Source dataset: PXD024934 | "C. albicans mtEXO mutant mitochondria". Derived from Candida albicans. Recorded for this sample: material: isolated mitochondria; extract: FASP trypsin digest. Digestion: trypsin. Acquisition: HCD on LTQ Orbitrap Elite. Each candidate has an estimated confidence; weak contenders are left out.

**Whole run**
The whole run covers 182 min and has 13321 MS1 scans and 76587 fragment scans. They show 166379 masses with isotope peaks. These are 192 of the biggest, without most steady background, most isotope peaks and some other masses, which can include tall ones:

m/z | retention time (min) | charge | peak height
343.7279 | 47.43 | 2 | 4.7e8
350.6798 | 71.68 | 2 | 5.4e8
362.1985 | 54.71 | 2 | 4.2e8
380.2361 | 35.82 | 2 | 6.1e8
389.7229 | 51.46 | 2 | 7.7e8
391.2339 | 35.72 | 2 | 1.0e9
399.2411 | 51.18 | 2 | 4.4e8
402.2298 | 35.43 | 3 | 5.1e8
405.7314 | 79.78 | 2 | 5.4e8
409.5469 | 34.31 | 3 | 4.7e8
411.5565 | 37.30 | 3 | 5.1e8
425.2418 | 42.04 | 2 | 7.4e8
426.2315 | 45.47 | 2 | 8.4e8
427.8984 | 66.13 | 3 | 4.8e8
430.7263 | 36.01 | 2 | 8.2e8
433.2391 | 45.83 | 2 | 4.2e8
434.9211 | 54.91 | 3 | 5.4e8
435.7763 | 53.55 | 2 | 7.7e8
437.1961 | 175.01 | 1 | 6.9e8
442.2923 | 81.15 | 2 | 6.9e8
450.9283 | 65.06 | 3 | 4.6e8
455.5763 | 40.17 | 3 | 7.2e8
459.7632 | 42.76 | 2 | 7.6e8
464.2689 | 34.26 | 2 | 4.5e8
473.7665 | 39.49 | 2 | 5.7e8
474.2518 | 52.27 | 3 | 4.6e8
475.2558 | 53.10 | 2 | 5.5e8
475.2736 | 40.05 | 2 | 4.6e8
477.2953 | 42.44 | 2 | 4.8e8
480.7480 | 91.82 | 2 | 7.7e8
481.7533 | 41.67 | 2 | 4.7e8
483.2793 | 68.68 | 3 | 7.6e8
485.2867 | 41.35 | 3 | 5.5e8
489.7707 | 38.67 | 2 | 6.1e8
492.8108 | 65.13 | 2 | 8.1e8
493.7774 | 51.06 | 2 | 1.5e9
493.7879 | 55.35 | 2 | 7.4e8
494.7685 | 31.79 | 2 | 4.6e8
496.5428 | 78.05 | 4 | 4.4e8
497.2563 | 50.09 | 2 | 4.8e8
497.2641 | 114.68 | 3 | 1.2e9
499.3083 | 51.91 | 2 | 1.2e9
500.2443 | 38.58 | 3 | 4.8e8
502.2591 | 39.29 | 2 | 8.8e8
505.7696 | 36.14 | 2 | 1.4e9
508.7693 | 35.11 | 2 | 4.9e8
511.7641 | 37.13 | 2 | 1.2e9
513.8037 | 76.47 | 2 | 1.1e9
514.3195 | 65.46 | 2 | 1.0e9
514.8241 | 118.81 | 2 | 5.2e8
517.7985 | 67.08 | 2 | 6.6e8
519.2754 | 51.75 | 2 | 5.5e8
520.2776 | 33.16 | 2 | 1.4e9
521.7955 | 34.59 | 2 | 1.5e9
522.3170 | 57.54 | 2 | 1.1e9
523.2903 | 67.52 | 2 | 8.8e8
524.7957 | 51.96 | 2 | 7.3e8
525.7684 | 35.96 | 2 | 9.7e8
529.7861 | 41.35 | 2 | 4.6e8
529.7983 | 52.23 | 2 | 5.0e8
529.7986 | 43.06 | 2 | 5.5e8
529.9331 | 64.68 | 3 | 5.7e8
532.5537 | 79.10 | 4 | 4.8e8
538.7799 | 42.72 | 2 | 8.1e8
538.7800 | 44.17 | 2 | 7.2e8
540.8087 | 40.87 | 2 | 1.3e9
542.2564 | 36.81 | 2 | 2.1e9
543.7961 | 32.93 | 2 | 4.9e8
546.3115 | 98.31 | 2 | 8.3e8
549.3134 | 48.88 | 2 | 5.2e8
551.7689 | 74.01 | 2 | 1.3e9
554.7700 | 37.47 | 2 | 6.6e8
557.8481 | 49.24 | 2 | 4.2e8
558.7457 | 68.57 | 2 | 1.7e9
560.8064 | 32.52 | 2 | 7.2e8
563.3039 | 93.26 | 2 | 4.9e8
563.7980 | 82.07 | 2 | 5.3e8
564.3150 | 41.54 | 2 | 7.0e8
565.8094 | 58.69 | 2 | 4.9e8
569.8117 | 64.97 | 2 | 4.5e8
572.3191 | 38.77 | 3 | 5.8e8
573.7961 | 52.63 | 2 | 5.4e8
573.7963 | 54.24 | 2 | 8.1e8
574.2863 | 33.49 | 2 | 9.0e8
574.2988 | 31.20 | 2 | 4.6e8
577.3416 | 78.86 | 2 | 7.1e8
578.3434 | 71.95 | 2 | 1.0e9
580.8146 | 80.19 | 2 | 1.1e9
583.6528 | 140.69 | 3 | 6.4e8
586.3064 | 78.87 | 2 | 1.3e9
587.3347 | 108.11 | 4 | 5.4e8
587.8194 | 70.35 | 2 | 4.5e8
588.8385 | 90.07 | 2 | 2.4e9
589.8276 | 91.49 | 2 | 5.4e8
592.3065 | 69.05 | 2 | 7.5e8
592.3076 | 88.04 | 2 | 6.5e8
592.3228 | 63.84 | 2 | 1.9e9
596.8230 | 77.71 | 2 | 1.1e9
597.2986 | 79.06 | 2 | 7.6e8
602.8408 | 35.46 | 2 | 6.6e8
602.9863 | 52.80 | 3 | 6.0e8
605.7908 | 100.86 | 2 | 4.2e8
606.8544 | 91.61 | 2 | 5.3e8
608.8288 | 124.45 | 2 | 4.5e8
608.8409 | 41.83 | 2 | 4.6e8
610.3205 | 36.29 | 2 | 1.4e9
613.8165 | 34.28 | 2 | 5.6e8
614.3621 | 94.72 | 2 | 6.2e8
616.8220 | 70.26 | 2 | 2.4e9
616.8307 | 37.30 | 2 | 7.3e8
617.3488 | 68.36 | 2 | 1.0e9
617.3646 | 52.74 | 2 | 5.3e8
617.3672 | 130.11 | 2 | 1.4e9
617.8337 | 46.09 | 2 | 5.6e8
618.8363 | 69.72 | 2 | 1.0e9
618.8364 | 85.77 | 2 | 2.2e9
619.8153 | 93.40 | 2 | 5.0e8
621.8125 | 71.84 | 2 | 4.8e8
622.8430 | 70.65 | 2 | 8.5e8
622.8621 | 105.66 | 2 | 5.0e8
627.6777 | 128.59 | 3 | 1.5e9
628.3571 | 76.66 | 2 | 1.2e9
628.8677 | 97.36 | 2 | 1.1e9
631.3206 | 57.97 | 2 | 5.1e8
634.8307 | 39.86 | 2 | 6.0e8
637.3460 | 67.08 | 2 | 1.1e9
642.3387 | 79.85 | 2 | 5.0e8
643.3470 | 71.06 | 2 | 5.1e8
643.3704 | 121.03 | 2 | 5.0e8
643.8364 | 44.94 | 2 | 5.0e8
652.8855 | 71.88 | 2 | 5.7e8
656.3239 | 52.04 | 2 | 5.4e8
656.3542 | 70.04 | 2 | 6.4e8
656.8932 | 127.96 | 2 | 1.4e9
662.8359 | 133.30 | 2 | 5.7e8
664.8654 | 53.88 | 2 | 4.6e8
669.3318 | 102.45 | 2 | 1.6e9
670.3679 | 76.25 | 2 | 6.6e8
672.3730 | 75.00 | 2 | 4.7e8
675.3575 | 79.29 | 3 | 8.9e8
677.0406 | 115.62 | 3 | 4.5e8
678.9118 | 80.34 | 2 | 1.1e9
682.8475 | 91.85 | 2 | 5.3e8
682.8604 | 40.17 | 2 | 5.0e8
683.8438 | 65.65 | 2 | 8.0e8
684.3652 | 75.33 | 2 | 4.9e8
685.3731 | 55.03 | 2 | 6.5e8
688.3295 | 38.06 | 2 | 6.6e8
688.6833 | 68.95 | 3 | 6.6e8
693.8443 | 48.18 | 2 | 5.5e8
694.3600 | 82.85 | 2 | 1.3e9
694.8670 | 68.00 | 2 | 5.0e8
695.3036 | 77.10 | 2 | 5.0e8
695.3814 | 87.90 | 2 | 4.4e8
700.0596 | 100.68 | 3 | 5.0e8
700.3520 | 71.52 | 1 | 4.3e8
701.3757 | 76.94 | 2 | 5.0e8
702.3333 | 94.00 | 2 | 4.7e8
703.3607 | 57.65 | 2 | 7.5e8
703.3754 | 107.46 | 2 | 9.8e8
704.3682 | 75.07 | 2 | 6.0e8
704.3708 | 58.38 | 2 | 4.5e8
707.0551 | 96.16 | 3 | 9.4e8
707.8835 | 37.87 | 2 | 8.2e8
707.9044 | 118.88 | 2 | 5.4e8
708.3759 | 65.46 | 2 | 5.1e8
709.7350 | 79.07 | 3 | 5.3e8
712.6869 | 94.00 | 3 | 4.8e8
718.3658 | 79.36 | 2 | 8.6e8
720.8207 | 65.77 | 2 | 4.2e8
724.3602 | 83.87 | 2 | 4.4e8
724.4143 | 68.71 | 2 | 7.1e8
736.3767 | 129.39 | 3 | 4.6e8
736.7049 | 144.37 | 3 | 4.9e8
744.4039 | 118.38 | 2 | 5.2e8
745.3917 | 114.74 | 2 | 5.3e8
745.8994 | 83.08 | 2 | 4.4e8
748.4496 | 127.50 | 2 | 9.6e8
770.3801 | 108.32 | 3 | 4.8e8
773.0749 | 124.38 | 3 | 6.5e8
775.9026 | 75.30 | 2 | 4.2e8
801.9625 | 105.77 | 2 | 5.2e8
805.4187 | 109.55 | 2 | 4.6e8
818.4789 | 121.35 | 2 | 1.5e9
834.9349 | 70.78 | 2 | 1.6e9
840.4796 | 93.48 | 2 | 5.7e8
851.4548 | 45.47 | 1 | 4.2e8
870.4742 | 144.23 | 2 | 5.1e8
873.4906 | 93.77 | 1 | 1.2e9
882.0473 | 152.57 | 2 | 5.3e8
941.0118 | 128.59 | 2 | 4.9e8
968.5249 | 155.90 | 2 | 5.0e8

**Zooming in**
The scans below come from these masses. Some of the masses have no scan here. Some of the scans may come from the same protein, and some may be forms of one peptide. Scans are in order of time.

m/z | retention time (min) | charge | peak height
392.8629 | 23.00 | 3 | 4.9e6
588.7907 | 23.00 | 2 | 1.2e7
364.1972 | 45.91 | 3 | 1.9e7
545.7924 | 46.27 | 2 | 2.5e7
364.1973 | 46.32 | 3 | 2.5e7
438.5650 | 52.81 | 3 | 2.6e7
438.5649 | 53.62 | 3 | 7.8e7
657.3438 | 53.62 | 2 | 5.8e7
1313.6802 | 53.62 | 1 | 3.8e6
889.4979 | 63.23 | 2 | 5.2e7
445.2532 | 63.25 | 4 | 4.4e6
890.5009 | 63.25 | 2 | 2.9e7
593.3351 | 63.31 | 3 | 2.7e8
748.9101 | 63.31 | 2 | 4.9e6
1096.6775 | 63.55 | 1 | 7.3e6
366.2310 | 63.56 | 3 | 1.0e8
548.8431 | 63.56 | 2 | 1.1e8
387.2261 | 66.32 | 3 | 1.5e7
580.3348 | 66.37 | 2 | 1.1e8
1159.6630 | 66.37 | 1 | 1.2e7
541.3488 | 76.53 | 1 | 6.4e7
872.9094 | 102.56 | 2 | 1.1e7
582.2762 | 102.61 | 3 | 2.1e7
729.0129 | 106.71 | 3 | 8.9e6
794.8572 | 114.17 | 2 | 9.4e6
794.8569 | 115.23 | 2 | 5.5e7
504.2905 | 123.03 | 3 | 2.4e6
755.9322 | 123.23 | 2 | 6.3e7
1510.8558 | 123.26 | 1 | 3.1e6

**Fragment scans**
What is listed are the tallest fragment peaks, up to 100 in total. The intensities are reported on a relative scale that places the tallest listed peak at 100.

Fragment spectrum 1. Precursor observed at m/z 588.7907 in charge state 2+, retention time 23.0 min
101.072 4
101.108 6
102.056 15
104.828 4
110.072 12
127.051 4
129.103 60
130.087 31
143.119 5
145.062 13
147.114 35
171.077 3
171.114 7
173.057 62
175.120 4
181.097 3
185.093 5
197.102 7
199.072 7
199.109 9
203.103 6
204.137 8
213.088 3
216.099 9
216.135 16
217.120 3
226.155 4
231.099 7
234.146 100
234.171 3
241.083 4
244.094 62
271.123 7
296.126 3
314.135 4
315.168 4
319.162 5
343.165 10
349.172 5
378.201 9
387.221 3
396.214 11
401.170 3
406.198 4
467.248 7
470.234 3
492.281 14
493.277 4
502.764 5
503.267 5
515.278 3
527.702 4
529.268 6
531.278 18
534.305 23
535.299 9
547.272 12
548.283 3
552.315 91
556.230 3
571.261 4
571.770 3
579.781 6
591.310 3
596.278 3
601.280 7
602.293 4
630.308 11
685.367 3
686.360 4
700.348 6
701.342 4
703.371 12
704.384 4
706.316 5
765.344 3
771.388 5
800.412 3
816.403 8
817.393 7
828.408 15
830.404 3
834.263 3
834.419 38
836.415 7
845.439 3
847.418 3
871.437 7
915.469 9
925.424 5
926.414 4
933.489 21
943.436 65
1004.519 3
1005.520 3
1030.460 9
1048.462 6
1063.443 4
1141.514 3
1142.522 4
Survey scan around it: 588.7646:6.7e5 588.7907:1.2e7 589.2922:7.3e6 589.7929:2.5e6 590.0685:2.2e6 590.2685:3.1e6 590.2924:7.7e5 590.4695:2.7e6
What it could be:
* DGAVMRPTDSK, confident
Source protein: Long-chain fatty acid-CoA ligase (FAA4, A0A1D8PU56)
Labelled peaks: y1 at 147.114, y2 at 234.146, y3 at 349.172, y5 at 547.272, y6 at 703.371, y7 at 834.419, y8 at 933.489, y8++ at 467.248, y9 at 1004.519, y9++ at 502.764, y10++ at 531.278, b2 at 173.057, b3 at 244.094, b4 at 343.165, b6 at 630.308, b8 at 828.408, b9 at 943.436, b10 at 1030.460, y1-H2O at 129.103, y1-NH3 at 130.087, y2-H2O at 216.135, y2-NH3 at 217.120, y5-H2O at 529.268, y6-H2O at 685.367, y7-H2O at 816.403, y7-NH3 at 817.393, y8-H2O at 915.469, b8-NH3++ at 406.198, b9-H2O at 925.424, b9-NH3 at 926.414, a2 at 145.062, a3 at 216.099, a4 at 315.168, a8 at 800.412, prec-H2O++ at 579.781, internal AV-CO at 143.119, internal AV at 171.114, internal PT-H2O at 181.097, internal PT at 199.109, internal PTD-H2O at 296.126, internal PTD at 314.135, internal VMR at 387.221, internal PTDS at 401.170, imm. K at 101.108, y9++ 13C at 503.267, y9 13C at 1005.520

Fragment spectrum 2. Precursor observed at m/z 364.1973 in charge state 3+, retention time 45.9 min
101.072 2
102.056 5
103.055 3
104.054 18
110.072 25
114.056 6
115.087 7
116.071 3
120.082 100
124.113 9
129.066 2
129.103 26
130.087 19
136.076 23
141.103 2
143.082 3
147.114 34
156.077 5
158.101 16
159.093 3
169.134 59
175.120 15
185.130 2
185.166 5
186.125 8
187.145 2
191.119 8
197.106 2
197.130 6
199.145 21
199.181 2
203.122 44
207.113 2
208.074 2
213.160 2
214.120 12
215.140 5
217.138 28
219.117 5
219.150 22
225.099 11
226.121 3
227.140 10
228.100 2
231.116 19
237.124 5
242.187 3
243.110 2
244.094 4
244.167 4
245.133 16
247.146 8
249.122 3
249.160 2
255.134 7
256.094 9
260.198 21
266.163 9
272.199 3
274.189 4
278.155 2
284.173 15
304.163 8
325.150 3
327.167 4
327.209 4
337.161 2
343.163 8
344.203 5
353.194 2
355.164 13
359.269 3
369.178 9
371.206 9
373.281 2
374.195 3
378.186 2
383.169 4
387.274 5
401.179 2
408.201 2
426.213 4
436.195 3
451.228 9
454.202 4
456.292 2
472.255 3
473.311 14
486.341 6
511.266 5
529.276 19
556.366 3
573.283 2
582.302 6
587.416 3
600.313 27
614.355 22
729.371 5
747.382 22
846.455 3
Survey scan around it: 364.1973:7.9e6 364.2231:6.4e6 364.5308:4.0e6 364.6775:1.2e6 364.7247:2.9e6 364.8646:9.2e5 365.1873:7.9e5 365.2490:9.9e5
What it could be:
* LMVFAGTSHK, confident
Source protein: Long-chain fatty acid-CoA ligase (FAA4, A0A1D8PU56)
Labelled peaks: y1 at 147.114, y2 at 284.173, y3 at 371.206, y4 at 472.255, y5 at 529.276, y6 at 600.313, y7 at 747.382, y7++ at 374.195, y8 at 846.455, b2 at 245.133, b3 at 344.203, y1-H2O at 129.103, y1-NH3 at 130.087, y2-H2O at 266.163, y3-H2O at 353.194, y5-H2O at 511.266, y6-H2O at 582.302, y7-H2O at 729.371, a2 at 217.138, internal MVF at 378.186, internal GTSH at 383.169, imm. M at 104.054, imm. H at 110.072, imm. F at 120.082

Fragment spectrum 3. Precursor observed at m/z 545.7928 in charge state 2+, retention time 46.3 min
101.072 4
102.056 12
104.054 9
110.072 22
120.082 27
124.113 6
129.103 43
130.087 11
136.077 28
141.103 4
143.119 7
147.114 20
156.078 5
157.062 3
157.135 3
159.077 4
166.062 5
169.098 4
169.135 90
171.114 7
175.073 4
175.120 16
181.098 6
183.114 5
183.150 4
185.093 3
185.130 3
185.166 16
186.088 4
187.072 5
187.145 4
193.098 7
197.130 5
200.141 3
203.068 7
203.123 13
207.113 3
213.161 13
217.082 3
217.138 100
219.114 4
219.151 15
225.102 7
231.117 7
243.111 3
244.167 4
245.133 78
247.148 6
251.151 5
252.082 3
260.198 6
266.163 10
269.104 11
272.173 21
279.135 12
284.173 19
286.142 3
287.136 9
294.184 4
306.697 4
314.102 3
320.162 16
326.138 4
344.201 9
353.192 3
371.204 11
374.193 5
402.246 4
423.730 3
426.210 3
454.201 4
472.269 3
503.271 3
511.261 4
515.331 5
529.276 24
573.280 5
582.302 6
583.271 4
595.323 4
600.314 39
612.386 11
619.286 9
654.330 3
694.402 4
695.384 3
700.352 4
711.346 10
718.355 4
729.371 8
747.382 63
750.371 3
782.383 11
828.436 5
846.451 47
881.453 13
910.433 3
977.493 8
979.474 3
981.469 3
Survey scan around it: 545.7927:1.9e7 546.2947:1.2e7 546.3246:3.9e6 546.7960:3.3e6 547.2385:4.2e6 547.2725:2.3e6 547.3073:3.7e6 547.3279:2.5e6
The same neutral mass as scan 2, in a different charge state and at about the same time. Shared peaks include that scan's y1, y2, y3, y5, y6, y7, y7++ and y8.
What it could be:
* LMVFAGTSHK, confident
Source protein: Long-chain fatty acid-CoA ligase (FAA4, A0A1D8PU56)
Labelled peaks: y1 at 147.114, y2 at 284.173, y3 at 371.204, y5 at 529.276, y6 at 600.314, y7 at 747.382, y7++ at 374.193, y8 at 846.451, y8++ at 423.730, y9 at 977.493, b2 at 245.133, b3 at 344.201, y1-H2O at 129.103, y1-NH3 at 130.087, y2-H2O at 266.163, y3-H2O at 353.192, y5-H2O at 511.261, y6-H2O at 582.302, y7-H2O at 729.371, y8-H2O at 828.436, a2 at 217.138, internal GT at 159.077, internal MV-CO at 203.123, internal FA at 219.114, internal MV at 231.117, imm. M at 104.054, imm. H at 110.072, imm. F at 120.082

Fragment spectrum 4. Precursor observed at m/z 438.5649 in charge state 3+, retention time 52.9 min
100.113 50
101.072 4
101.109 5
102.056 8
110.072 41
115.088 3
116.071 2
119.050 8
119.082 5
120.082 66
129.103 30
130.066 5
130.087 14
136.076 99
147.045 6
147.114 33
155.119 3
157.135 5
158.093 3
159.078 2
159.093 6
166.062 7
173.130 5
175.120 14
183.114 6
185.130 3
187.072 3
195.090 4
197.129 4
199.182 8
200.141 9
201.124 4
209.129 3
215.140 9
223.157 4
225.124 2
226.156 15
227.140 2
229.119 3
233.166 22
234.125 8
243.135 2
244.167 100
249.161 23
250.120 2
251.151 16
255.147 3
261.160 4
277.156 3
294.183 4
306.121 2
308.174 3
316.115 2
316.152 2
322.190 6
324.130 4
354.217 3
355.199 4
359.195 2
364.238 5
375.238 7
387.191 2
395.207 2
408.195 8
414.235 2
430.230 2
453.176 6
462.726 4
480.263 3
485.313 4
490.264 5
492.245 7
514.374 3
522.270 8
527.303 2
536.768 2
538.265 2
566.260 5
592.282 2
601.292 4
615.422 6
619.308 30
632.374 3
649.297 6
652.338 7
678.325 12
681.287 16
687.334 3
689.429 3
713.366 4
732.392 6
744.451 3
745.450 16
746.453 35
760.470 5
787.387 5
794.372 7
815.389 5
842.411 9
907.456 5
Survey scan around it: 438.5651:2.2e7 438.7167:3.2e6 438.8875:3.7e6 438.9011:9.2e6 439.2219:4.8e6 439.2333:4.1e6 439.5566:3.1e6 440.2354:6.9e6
What it could be:
* YIIHGEEIDPK, confident
Source protein: Long-chain fatty acid-CoA ligase (FAA4, A0A1D8PU56)
Labelled peaks: y1 at 147.114, y2 at 244.167, y3 at 359.195, y7 at 787.387, y8++ at 462.726, b2 at 277.156, b4 at 527.303, b6 at 713.366, b7 at 842.411, y1-H2O at 129.103, y1-NH3 at 130.087, y2-H2O at 226.156, y2-NH3 at 227.140, b4-H2O++ at 255.147, a2 at 249.161, internal HGE-H2O at 306.121, internal IHG at 308.174, internal GEE at 316.115, internal HGE at 324.130, internal IIH at 364.238, internal HGEE at 453.176, imm. K at 101.109, imm. E at 102.056, imm. H at 110.072, imm. Y at 136.076

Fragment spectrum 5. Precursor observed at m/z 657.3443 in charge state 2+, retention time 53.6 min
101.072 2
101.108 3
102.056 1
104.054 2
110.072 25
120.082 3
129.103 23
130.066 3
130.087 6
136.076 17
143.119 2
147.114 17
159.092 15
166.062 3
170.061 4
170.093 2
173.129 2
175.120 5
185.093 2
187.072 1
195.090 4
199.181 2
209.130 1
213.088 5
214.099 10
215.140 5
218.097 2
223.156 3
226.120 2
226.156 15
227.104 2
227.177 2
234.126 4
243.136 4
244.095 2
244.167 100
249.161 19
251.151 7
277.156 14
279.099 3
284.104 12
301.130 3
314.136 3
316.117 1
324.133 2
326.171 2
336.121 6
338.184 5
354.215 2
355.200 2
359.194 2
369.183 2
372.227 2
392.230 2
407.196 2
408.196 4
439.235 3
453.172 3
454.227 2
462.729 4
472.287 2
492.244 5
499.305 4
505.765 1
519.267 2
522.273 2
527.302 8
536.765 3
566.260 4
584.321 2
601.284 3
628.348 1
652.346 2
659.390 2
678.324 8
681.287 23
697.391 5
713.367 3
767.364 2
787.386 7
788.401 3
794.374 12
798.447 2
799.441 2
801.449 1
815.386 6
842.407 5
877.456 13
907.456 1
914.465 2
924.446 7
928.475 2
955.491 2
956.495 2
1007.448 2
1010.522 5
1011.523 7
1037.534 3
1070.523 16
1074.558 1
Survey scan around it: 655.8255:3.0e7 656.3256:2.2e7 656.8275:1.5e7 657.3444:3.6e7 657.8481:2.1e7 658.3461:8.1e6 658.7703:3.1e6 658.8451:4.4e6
Same neutral mass as scan 4, at another charge. Shared peaks include scan 4's b4, b6, b7, y1, y2, y3, y7 and y8++.
What it could be:
* YIIHGEEIDPK, confident
Source protein: Long-chain fatty acid-CoA ligase (FAA4, A0A1D8PU56)
Labelled peaks: y1 at 147.114, y2 at 244.167, y3 at 359.194, y7 at 787.386, y8 at 924.446, y8++ at 462.729, y9 at 1037.534, y9++ at 519.267, b2 at 277.156, b4 at 527.302, b5 at 584.321, b6 at 713.367, b7 at 842.407, b8 at 955.491, b9 at 1070.523, y1-H2O at 129.103, y1-NH3 at 130.087, y2-H2O at 226.156, b3-H2O at 372.227, a2 at 249.161, a4 at 499.305, internal DP-CO at 185.093, internal GE at 187.072, internal HG at 195.090, internal II-CO at 199.181, internal DP at 213.088, internal EI-CO at 215.140, internal IH-CO at 223.156, internal II at 227.177, internal EI at 243.136, internal IH at 251.151, internal GEE at 316.117, internal HGE at 324.133, internal IDP at 326.171, internal HGEE at 453.172, imm. K at 101.108, imm. E at 102.056, imm. H at 110.072, imm. Y at 136.076

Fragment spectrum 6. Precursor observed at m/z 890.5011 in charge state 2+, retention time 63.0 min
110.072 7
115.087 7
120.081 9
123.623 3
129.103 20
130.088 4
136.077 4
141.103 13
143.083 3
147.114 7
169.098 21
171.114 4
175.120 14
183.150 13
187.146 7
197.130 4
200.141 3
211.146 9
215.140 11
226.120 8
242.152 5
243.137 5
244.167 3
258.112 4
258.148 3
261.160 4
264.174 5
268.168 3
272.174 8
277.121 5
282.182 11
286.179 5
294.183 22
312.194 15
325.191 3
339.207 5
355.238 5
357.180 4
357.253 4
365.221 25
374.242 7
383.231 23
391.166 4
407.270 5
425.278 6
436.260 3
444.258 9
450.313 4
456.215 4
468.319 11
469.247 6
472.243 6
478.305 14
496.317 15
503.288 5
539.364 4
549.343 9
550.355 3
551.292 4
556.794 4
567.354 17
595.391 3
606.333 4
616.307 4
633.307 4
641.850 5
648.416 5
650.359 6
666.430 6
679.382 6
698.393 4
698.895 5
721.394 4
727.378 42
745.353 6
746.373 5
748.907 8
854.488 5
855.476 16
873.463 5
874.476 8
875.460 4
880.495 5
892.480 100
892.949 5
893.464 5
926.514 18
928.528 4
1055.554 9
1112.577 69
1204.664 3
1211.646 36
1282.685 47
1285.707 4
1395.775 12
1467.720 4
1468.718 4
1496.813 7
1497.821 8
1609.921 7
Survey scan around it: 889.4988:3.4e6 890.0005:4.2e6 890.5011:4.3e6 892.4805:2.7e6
What it could be:
* APLTIAVGEAKPGETAPR at M+2, confident
Source protein: Long-chain fatty acid-CoA ligase (FAA4, A0A1D8PU56)
Labelled peaks: y1 at 175.120, y2 at 272.174, y4 at 444.258, y7 at 727.378, y8 at 855.476, y9 at 926.514, y10 at 1055.554, y11 at 1112.577, y11++ at 556.794, y12 at 1211.646, y12++ at 606.333, y13 at 1282.685, y13++ at 641.850, y14 at 1395.775, y14++ at 698.393, y15 at 1496.813, y15++ at 748.907, b2 at 169.098, b3 at 282.182, b4 at 383.231, b5 at 496.317, b6 at 567.354, b7 at 666.430, b3-H2O at 264.174, b4-H2O at 365.221, b5-H2O at 478.305, b6-H2O at 549.343, b7-H2O at 648.416, a2 at 141.103, a4 at 355.238, a5 at 468.319, prec-H2O++ at 880.495, internal AV at 171.114, internal PL-CO at 183.150, internal LT-CO at 187.146, internal LT-H2O at 197.130, internal AK at 200.141, internal PL at 211.146, internal LT at 215.140, internal GEA at 258.112, internal TIA-H2O at 268.168, internal TIA at 286.179, internal PLT-H2O at 294.183, internal PLT at 312.194, internal AVGE at 357.180, internal PLTI at 425.278, internal PGETA at 456.215, y14++ 13C at 698.895, y15 13C at 1497.821

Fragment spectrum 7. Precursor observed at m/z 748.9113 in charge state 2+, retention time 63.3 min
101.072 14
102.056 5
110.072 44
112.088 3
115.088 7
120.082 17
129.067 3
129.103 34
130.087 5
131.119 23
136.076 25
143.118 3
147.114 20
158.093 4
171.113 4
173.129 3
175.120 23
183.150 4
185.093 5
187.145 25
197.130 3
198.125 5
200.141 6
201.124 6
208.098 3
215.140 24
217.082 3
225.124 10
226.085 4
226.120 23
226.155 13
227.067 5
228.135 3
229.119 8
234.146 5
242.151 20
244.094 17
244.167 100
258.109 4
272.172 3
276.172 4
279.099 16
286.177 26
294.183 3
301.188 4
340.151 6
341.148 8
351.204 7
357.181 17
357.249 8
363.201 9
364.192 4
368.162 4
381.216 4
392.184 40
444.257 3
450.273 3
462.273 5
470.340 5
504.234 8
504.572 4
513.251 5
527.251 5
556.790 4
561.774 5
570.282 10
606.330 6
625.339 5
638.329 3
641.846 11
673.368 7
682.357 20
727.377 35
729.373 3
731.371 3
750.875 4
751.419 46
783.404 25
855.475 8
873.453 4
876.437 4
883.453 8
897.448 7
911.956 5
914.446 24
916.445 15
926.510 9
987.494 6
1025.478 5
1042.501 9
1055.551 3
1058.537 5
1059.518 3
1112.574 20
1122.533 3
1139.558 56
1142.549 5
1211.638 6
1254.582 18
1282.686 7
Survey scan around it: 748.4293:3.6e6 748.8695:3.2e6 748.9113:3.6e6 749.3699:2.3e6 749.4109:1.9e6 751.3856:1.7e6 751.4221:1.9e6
What it could be:
* TIAVGEAKPGETAPR, confident
Source protein: Long-chain fatty acid-CoA ligase (FAA4, A0A1D8PU56)
Labelled peaks: y1 at 175.120, y2 at 272.172, y4 at 444.257, y7 at 727.377, y7++ at 364.192, y8 at 855.475, y9 at 926.510, y10 at 1055.551, y11 at 1112.574, y11++ at 556.790, y12 at 1211.638, y12++ at 606.330, y13 at 1282.686, y13++ at 641.846, b2 at 215.140, b3 at 286.177, y1-NH3 at 158.093, b2-H2O at 197.130, a2 at 187.145, imm. E at 102.056, imm. R-NH3 at 112.088

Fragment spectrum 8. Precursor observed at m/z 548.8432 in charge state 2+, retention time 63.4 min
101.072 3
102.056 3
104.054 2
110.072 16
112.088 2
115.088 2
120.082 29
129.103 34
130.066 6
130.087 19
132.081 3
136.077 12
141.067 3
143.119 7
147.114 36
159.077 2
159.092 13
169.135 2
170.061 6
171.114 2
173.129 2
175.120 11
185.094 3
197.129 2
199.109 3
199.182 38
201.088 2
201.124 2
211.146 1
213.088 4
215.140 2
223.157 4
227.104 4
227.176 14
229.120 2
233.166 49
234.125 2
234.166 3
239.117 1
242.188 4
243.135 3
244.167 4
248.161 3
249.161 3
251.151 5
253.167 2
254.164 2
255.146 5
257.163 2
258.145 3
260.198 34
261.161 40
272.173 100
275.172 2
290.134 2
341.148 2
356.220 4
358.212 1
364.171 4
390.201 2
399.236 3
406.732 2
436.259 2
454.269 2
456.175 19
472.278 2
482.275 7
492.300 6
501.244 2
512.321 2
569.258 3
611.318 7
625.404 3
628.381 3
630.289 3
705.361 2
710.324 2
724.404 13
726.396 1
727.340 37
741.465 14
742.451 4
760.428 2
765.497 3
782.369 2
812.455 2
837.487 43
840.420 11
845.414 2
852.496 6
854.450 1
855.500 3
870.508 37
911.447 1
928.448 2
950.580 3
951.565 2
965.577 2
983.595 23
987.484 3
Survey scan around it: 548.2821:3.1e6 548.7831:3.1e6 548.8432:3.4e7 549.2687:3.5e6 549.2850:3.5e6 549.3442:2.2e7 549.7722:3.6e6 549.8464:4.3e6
What it could be:
* ILEIRPDIK, confident
Source protein: Long-chain fatty acid-CoA ligase (FAA4, A0A1D8PU56)
Labelled peaks: y1 at 147.114, y2 at 260.198, y4 at 472.278, y5 at 628.381, y6 at 741.465, y7 at 870.508, y8 at 983.595, y8++ at 492.300, b2 at 227.176, b3 at 356.220, b5 at 625.404, b7 at 837.487, b8 at 950.580, y1-H2O at 129.103, y1-NH3 at 130.087, y2-H2O at 242.188, y4-H2O at 454.269, y7-H2O at 852.496, y8-H2O at 965.577, a2 at 199.182, internal EIR at 399.236, internal IRPD at 482.275, internal LEIR at 512.321, imm. E at 102.056, imm. R-NH3 at 112.088

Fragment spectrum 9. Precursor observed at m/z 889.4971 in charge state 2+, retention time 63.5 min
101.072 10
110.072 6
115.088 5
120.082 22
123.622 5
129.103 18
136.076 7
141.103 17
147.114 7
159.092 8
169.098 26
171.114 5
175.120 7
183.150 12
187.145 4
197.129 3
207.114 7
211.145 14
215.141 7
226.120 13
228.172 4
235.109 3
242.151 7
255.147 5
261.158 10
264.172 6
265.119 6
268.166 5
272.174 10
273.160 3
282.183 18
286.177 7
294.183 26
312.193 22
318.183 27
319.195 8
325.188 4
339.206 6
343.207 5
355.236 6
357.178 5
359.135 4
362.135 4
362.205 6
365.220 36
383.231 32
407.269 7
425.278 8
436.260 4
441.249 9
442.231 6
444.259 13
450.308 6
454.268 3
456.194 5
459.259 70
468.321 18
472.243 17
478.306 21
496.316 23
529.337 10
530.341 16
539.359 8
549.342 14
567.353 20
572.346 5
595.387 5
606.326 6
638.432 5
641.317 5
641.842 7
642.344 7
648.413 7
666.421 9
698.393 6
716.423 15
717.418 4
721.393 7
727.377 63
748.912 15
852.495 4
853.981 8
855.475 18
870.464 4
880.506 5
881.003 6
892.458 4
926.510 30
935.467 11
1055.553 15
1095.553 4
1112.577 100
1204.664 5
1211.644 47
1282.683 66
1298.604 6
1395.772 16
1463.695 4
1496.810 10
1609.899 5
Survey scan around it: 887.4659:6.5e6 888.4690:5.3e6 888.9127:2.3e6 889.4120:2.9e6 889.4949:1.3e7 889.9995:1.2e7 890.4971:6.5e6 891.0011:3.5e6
Relative to scan 7, this peptide measures about 281.17 Da heavier. Shared peaks include scan 7's y8, y9, y10, y11, y12, y12++, y13 and y13++. Shifted by that mass: scan 7's b2 to 496.316 (b5 here), b3 to 567.353 (b6 here).
What it could be:
* APLTIAVGEAKPGETAPR, confident
Source protein: Long-chain fatty acid-CoA ligase (FAA4, A0A1D8PU56)
Labelled peaks: y1 at 175.120, y2 at 272.174, y3 at 343.207, y4 at 444.259, y7 at 727.377, y8 at 855.475, y9 at 926.510, y10 at 1055.553, y11 at 1112.577, y12 at 1211.644, y12++ at 606.326, y13 at 1282.683, y13++ at 641.842, y14 at 1395.772, y14++ at 698.393, y15 at 1496.810, y15++ at 748.912, y16 at 1609.899, y17++ at 853.981, b2 at 169.098, b3 at 282.183, b4 at 383.231, b5 at 496.316, b6 at 567.353, b7 at 666.421, b9 at 852.495, y2-NH3 at 255.147, y11-NH3 at 1095.553, b3-H2O at 264.172, b4-H2O at 365.220, b5-H2O at 478.306, b6-H2O at 549.342, b7-H2O at 648.413, a2 at 141.103, a4 at 355.236, a5 at 468.321, a6 at 539.359, internal AV at 171.114, internal PL-CO at 183.150, internal LT-CO at 187.145, internal LT-H2O at 197.129, internal PL at 211.145, internal LT at 215.141, internal TIA-H2O at 268.166, internal TIA at 286.177, internal PLT-H2O at 294.183, internal PLT at 312.193, internal AVGE at 357.178, internal PLTI at 425.278, internal PLTIAV at 595.387, y13++ 13C at 642.344

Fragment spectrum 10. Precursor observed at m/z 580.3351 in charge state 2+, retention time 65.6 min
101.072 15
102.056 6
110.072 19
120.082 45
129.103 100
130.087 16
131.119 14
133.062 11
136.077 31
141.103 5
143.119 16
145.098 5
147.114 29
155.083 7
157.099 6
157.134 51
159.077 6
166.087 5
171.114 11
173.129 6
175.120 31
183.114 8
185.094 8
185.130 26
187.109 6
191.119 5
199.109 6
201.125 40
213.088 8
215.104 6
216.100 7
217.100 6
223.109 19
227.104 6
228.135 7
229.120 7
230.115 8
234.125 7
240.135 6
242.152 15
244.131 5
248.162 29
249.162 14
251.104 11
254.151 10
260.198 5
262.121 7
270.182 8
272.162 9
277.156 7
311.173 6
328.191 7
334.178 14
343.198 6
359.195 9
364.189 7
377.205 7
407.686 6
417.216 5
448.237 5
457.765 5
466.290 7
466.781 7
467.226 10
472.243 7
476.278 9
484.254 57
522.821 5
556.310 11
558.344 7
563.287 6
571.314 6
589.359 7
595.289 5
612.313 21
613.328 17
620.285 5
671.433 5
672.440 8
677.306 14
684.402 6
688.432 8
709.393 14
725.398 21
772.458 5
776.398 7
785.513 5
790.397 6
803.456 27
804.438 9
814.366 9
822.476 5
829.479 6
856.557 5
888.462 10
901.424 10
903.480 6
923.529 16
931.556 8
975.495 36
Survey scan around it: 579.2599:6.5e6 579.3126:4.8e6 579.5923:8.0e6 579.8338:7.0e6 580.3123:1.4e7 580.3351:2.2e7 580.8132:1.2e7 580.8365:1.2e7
What it could be:
* DLKDVIVETK, confident
Source protein: Long-chain fatty acid-CoA ligase (FAA4, A0A1D8PU56)
Labelled peaks: y1 at 147.114, y2 at 248.162, y3 at 377.205, y4 at 476.278, y5 at 589.359, y6 at 688.432, y7 at 803.456, y8 at 931.556, y9++ at 522.821, b2 at 229.120, b4 at 472.243, b5 at 571.314, b6 at 684.402, y1-H2O at 129.103, y1-NH3 at 130.087, y3-H2O at 359.195, y8-NH3++ at 457.765, b5-H2O++ at 277.156, a2 at 201.125, imm. E at 102.056
Apparently also in the isolation window: ALSYLQPPDR (2+), giving y1 at 175.120, b2 at 185.130, b3 at 272.162, y4 at 484.254, y5 at 612.313, y6 at 725.398, y7 at 888.462, y8 at 975.495

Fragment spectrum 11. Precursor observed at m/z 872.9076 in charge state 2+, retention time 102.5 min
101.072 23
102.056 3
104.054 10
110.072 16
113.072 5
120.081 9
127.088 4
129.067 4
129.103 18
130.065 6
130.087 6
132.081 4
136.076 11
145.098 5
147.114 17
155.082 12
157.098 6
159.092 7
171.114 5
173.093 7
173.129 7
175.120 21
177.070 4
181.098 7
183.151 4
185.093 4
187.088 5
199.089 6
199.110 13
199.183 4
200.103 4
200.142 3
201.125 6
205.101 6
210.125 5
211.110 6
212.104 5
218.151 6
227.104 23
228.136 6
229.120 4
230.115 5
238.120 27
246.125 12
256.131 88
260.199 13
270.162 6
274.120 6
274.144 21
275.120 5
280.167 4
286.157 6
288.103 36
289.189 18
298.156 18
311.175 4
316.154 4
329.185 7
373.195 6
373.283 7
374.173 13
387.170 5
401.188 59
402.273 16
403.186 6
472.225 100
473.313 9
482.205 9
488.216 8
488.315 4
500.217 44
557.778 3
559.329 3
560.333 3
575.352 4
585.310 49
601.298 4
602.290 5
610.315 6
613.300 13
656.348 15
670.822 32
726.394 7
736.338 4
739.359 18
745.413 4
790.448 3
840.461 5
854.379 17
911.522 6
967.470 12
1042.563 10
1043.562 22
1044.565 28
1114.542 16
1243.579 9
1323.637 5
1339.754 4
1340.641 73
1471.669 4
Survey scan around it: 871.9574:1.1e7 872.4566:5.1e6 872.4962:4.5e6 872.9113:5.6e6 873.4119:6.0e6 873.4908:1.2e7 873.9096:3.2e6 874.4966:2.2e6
What it could be:
* ATTMPEFIDEC[Carbamidomethyl]FKR, confident
Source protein: Long-chain fatty acid-CoA ligase (FAA4, A0A1D8PU56)
Labelled peaks: y1 at 175.120, y4 at 610.315, y5 at 739.359, y6 at 854.379, y7 at 967.470, y8 at 1114.542, y8++ at 557.778, y9 at 1243.579, y10 at 1340.641, y10++ at 670.822, y11 at 1471.669, y11++ at 736.338, b2 at 173.093, b3 at 274.144, b2-H2O at 155.082, b3-H2O at 256.131, b4-H2O at 387.170, a2 at 145.098, internal PEF at 374.173, imm. E at 102.056, imm. M at 104.054, imm. F at 120.081

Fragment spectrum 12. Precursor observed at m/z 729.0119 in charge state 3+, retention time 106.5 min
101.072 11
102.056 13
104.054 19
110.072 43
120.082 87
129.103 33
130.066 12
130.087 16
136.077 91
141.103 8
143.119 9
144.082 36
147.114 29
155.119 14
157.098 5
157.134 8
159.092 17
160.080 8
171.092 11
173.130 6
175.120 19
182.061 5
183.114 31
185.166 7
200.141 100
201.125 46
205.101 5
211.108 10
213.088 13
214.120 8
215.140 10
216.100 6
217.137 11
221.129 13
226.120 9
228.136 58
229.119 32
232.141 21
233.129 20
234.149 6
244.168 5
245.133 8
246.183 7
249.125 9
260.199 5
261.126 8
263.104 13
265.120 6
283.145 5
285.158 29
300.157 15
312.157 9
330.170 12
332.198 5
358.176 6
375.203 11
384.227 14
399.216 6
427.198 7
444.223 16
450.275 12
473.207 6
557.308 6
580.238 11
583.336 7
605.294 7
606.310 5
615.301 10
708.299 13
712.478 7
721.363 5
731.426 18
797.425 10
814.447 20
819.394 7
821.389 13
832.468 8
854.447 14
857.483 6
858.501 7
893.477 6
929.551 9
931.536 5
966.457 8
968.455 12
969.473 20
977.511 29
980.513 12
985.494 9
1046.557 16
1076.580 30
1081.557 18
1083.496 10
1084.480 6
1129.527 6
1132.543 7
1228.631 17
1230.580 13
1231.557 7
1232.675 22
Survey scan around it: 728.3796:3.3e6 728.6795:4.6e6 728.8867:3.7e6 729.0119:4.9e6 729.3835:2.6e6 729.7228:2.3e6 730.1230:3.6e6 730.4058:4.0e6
What it could be:
* VNKDWTYYEMGPYNYIK at M+1, probable
Source protein: Long-chain fatty acid-CoA ligase (FAA4, A0A1D8PU56)
Labelled peaks: y1 at 147.114, y2 at 260.199, y6 at 797.425, y6++ at 399.216, y7 at 854.447, y8 at 985.494, b2 at 214.120, y1-H2O at 129.103, y1-NH3 at 130.087, y8-NH3 at 968.455, imm. E at 102.056, imm. M at 104.054, imm. Y at 136.077, imm. W at 159.092

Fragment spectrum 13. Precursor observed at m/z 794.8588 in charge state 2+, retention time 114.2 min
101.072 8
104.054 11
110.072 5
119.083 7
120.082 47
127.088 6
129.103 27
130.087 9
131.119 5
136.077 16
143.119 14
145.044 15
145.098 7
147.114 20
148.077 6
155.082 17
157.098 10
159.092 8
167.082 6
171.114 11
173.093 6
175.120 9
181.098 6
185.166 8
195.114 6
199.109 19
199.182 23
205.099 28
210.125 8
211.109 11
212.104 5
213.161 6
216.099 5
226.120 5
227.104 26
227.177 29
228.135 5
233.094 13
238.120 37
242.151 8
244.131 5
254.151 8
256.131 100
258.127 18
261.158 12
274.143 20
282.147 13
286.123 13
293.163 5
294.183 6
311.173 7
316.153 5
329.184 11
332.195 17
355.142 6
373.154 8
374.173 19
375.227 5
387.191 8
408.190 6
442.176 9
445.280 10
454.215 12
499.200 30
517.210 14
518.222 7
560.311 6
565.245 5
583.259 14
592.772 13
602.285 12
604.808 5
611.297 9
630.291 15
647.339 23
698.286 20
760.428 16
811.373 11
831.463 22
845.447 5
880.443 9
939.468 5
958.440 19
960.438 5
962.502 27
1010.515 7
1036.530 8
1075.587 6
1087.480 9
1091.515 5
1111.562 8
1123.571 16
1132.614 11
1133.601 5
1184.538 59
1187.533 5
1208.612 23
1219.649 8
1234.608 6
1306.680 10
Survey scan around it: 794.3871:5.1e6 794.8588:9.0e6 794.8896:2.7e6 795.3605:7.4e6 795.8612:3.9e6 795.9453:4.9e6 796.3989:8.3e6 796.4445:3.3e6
Compared with scan 11, this peptide measures about 156.10 Da lighter. Shared peaks include that scan's b2 and b3. Shifted by that mass: that scan's y4 to 454.215 (y3 here), y5 to 583.259 (y4 here), y6 to 698.286 (y5 here), y7 to 811.373 (y6 here), y8 to 958.440 (y7 here).
What it could be:
* ATTMPEFIDEC[Carbamidomethyl]FK, confident
Source protein: Long-chain fatty acid-CoA ligase (FAA4, A0A1D8PU56)
Labelled peaks: y1 at 147.114, y2 at 294.183, y3 at 454.215, y4 at 583.259, y5 at 698.286, y6 at 811.373, y7 at 958.440, y8 at 1087.480, y9 at 1184.538, y9++ at 592.772, b2 at 173.093, b3 at 274.143, y1-H2O at 129.103, y1-NH3 at 130.087, y4-H2O at 565.245, b2-H2O at 155.082, b3-H2O at 256.131, a2 at 145.098, internal PEF at 374.173, internal PEFID at 602.285, imm. M at 104.054, imm. F at 120.082

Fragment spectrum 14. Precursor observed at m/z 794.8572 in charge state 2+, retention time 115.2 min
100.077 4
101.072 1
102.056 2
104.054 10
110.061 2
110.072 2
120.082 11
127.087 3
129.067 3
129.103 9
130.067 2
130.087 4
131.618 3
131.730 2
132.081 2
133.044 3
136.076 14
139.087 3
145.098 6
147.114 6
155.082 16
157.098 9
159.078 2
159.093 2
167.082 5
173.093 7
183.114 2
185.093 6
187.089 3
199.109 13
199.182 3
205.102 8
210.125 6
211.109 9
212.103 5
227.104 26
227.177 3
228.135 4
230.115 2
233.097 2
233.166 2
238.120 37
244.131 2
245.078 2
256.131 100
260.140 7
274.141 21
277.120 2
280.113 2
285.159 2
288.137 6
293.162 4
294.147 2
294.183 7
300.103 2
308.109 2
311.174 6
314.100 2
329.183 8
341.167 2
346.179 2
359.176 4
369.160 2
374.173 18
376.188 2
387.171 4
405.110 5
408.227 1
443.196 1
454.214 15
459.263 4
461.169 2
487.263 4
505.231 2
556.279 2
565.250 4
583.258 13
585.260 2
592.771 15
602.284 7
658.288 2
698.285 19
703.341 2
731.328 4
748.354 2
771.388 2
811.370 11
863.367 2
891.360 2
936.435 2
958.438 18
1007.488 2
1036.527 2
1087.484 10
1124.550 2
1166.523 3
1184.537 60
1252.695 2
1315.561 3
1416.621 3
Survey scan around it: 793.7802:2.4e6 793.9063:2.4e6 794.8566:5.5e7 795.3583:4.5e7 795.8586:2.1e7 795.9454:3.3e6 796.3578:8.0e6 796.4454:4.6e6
The same precursor as scan 13. The peaks in common include that scan's y3, y4, y5, y6, y7, y8, y9 and y9++.
What it could be:
* ATTMPEFIDEC[Carbamidomethyl]FK, confident
Source protein: Long-chain fatty acid-CoA ligase (FAA4, A0A1D8PU56)
Labelled peaks: y1 at 147.114, y2 at 294.183, y3 at 454.214, y4 at 583.258, y5 at 698.285, y6 at 811.370, y7 at 958.438, y8 at 1087.484, y9 at 1184.537, y9++ at 592.771, y10++ at 658.288, y11 at 1416.621, b2 at 173.093, b3 at 274.141, y1-H2O at 129.103, y1-NH3 at 130.087, y4-H2O at 565.250, y9-H2O at 1166.523, b2-H2O at 155.082, b3-H2O at 256.131, b4-H2O at 387.171, a2 at 145.098, internal PE-CO at 199.109, internal TM-CO at 205.102, internal PE at 227.104, internal TM at 233.097, internal DE at 245.078, internal EF at 277.120, internal C[Carbamidomethyl]F-CO at 280.113, internal C[Carbamidomethyl]F at 308.109, internal PEF at 374.173, internal FID at 376.188, internal DEC[Carbamidomethyl] at 405.110, internal EFID at 505.231, internal PEFID at 602.284, internal PEFIDE at 731.328, imm. E at 102.056, imm. M at 104.054, imm. F at 120.082, imm. C(cam) at 133.044

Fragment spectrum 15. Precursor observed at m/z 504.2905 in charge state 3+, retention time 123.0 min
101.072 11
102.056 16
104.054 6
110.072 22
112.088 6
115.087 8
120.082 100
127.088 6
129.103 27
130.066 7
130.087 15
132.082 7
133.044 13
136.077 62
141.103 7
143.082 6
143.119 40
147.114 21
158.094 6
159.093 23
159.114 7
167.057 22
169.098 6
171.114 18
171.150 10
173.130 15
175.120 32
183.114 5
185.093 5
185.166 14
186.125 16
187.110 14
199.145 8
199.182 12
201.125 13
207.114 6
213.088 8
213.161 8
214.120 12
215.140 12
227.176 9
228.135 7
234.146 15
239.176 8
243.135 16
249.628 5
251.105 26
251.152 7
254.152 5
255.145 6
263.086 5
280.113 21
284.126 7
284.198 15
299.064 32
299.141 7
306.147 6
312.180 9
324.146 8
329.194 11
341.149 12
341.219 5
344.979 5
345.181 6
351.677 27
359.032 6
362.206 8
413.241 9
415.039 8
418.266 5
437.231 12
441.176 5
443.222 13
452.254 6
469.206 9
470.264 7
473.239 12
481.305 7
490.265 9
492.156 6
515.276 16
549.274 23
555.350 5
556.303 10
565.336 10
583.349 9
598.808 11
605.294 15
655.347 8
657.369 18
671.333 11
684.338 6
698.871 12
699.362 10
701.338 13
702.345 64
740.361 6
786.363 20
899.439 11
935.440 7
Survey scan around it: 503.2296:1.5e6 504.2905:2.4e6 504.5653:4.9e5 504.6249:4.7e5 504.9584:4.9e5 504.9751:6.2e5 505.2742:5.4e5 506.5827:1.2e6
What it could be:
* GLLELGLLPDQQSK, confident
Source protein: Long-chain fatty acid-CoA ligase (FAA4, A0A1D8PU56)
Labelled peaks: y1 at 147.114, y2 at 234.146, y3 at 362.206, y4 at 490.265, y5 at 605.294, y6 at 702.345, y6++ at 351.677, b2 at 171.114, b3 at 284.198, b4 at 413.241, b6 at 583.349, y1-H2O at 129.103, y1-NH3 at 130.087, y3-NH3 at 345.181, y4-NH3 at 473.239, y6-H2O at 684.338, b6-H2O at 565.336, a2 at 143.119, a6 at 555.350, internal PDQ at 341.149, internal PDQQ at 469.206, imm. Q at 101.072, imm. E at 102.056

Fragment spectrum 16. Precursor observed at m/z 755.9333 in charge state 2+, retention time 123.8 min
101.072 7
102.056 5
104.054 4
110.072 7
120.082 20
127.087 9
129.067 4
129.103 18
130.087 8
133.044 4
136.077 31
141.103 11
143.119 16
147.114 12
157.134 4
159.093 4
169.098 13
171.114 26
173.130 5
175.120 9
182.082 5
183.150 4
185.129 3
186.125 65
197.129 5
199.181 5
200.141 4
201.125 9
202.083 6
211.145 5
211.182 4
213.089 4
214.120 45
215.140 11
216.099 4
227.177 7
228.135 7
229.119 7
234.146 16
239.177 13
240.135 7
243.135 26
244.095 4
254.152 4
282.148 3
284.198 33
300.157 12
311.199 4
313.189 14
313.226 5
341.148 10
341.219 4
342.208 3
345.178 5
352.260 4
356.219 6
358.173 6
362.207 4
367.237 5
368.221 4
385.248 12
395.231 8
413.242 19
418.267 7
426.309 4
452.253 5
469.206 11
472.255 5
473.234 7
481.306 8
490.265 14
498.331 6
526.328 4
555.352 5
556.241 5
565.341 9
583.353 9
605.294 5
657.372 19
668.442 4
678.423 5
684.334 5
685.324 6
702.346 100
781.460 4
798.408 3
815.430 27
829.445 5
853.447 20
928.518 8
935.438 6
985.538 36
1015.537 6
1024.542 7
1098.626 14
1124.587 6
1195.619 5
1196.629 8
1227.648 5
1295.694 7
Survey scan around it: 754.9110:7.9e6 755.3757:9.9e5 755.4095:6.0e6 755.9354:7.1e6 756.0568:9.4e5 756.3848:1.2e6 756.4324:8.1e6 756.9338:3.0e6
The same neutral mass as scan 15, in a different charge state. Recurring here: that scan's b4, b6, y1, y2, y3, y4, y5 and y6.
What it could be:
* GLLELGLLPDQQSK, confident
Source protein: Long-chain fatty acid-CoA ligase (FAA4, A0A1D8PU56)
Labelled peaks: y1 at 147.114, y2 at 234.146, y3 at 362.207, y4 at 490.265, y5 at 605.294, y6 at 702.346, y7 at 815.430, y8 at 928.518, y9 at 985.538, y10 at 1098.626, b2 at 171.114, b3 at 284.198, b4 at 413.242, b5 at 526.328, b6 at 583.353, y1-H2O at 129.103, y1-NH3 at 130.087, y3-NH3 at 345.178, y4-H2O at 472.255, y4-NH3 at 473.234, y6-H2O at 684.334, y6-NH3 at 685.324, y7-NH3 at 798.408, b4-H2O at 395.231, b6-H2O at 565.341, b7-H2O at 678.423, a2 at 143.119, a4 at 385.248, a5 at 498.331, a6 at 555.352, internal ELG-H2O at 282.148, internal ELG at 300.157, internal PDQ at 341.148, internal LLE at 356.219, internal PDQQ at 469.206, internal PDQQS at 556.241, imm. Q at 101.072, imm. E at 102.056

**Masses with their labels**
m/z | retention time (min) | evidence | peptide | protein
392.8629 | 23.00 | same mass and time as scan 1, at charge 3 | DGAVMRPTDSK | FAA4
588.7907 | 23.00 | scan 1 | DGAVMRPTDSK | FAA4
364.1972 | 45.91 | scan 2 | LMVFAGTSHK | FAA4
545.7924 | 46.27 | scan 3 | LMVFAGTSHK | FAA4
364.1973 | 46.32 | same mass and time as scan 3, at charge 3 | LMVFAGTSHK | FAA4
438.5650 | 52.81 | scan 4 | YIIHGEEIDPK | FAA4
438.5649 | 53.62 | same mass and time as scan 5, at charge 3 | YIIHGEEIDPK | FAA4
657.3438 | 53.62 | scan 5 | YIIHGEEIDPK | FAA4
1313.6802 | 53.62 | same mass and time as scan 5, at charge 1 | YIIHGEEIDPK | FAA4
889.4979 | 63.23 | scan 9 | APLTIAVGEAKPGETAPR | FAA4
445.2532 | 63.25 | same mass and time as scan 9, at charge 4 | APLTIAVGEAKPGETAPR | FAA4
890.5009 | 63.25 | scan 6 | APLTIAVGEAKPGETAPR at M+2 | FAA4
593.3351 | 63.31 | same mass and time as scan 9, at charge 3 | APLTIAVGEAKPGETAPR | FAA4
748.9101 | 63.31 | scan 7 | TIAVGEAKPGETAPR | FAA4
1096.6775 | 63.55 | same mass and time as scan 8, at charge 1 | ILEIRPDIK | FAA4
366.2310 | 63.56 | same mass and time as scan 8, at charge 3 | ILEIRPDIK | FAA4
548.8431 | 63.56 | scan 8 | ILEIRPDIK | FAA4
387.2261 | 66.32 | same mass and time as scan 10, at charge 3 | DLKDVIVETK | FAA4
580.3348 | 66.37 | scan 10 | DLKDVIVETK | FAA4
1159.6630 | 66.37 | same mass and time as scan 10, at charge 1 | DLKDVIVETK | FAA4
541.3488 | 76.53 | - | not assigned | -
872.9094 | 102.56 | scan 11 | ATTMPEFIDEC[Carbamidomethyl]FKR | FAA4
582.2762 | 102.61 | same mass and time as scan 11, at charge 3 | ATTMPEFIDEC[Carbamidomethyl]FKR | FAA4
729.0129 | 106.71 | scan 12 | VNKDWTYYEMGPYNYIK at M+1 | FAA4
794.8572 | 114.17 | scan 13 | ATTMPEFIDEC[Carbamidomethyl]FK | FAA4
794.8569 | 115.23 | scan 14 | ATTMPEFIDEC[Carbamidomethyl]FK | FAA4
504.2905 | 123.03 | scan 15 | GLLELGLLPDQQSK | FAA4
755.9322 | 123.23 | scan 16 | GLLELGLLPDQQSK | FAA4
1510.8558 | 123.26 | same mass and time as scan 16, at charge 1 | GLLELGLLPDQQSK | FAA4

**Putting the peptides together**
- Scans 1, 2, 3, 4, 5, 6, 7, 8, 9, 10, 11, 12, 13, 14, 15 and 16: 11 peptides of Long-chain fatty acid-CoA ligase (FAA4, A0A1D8PU56). These scans cover residues 2-19, 26-50, 61-70, 83-99, 113-136, 197-207 and 226-234 of its 696 residues.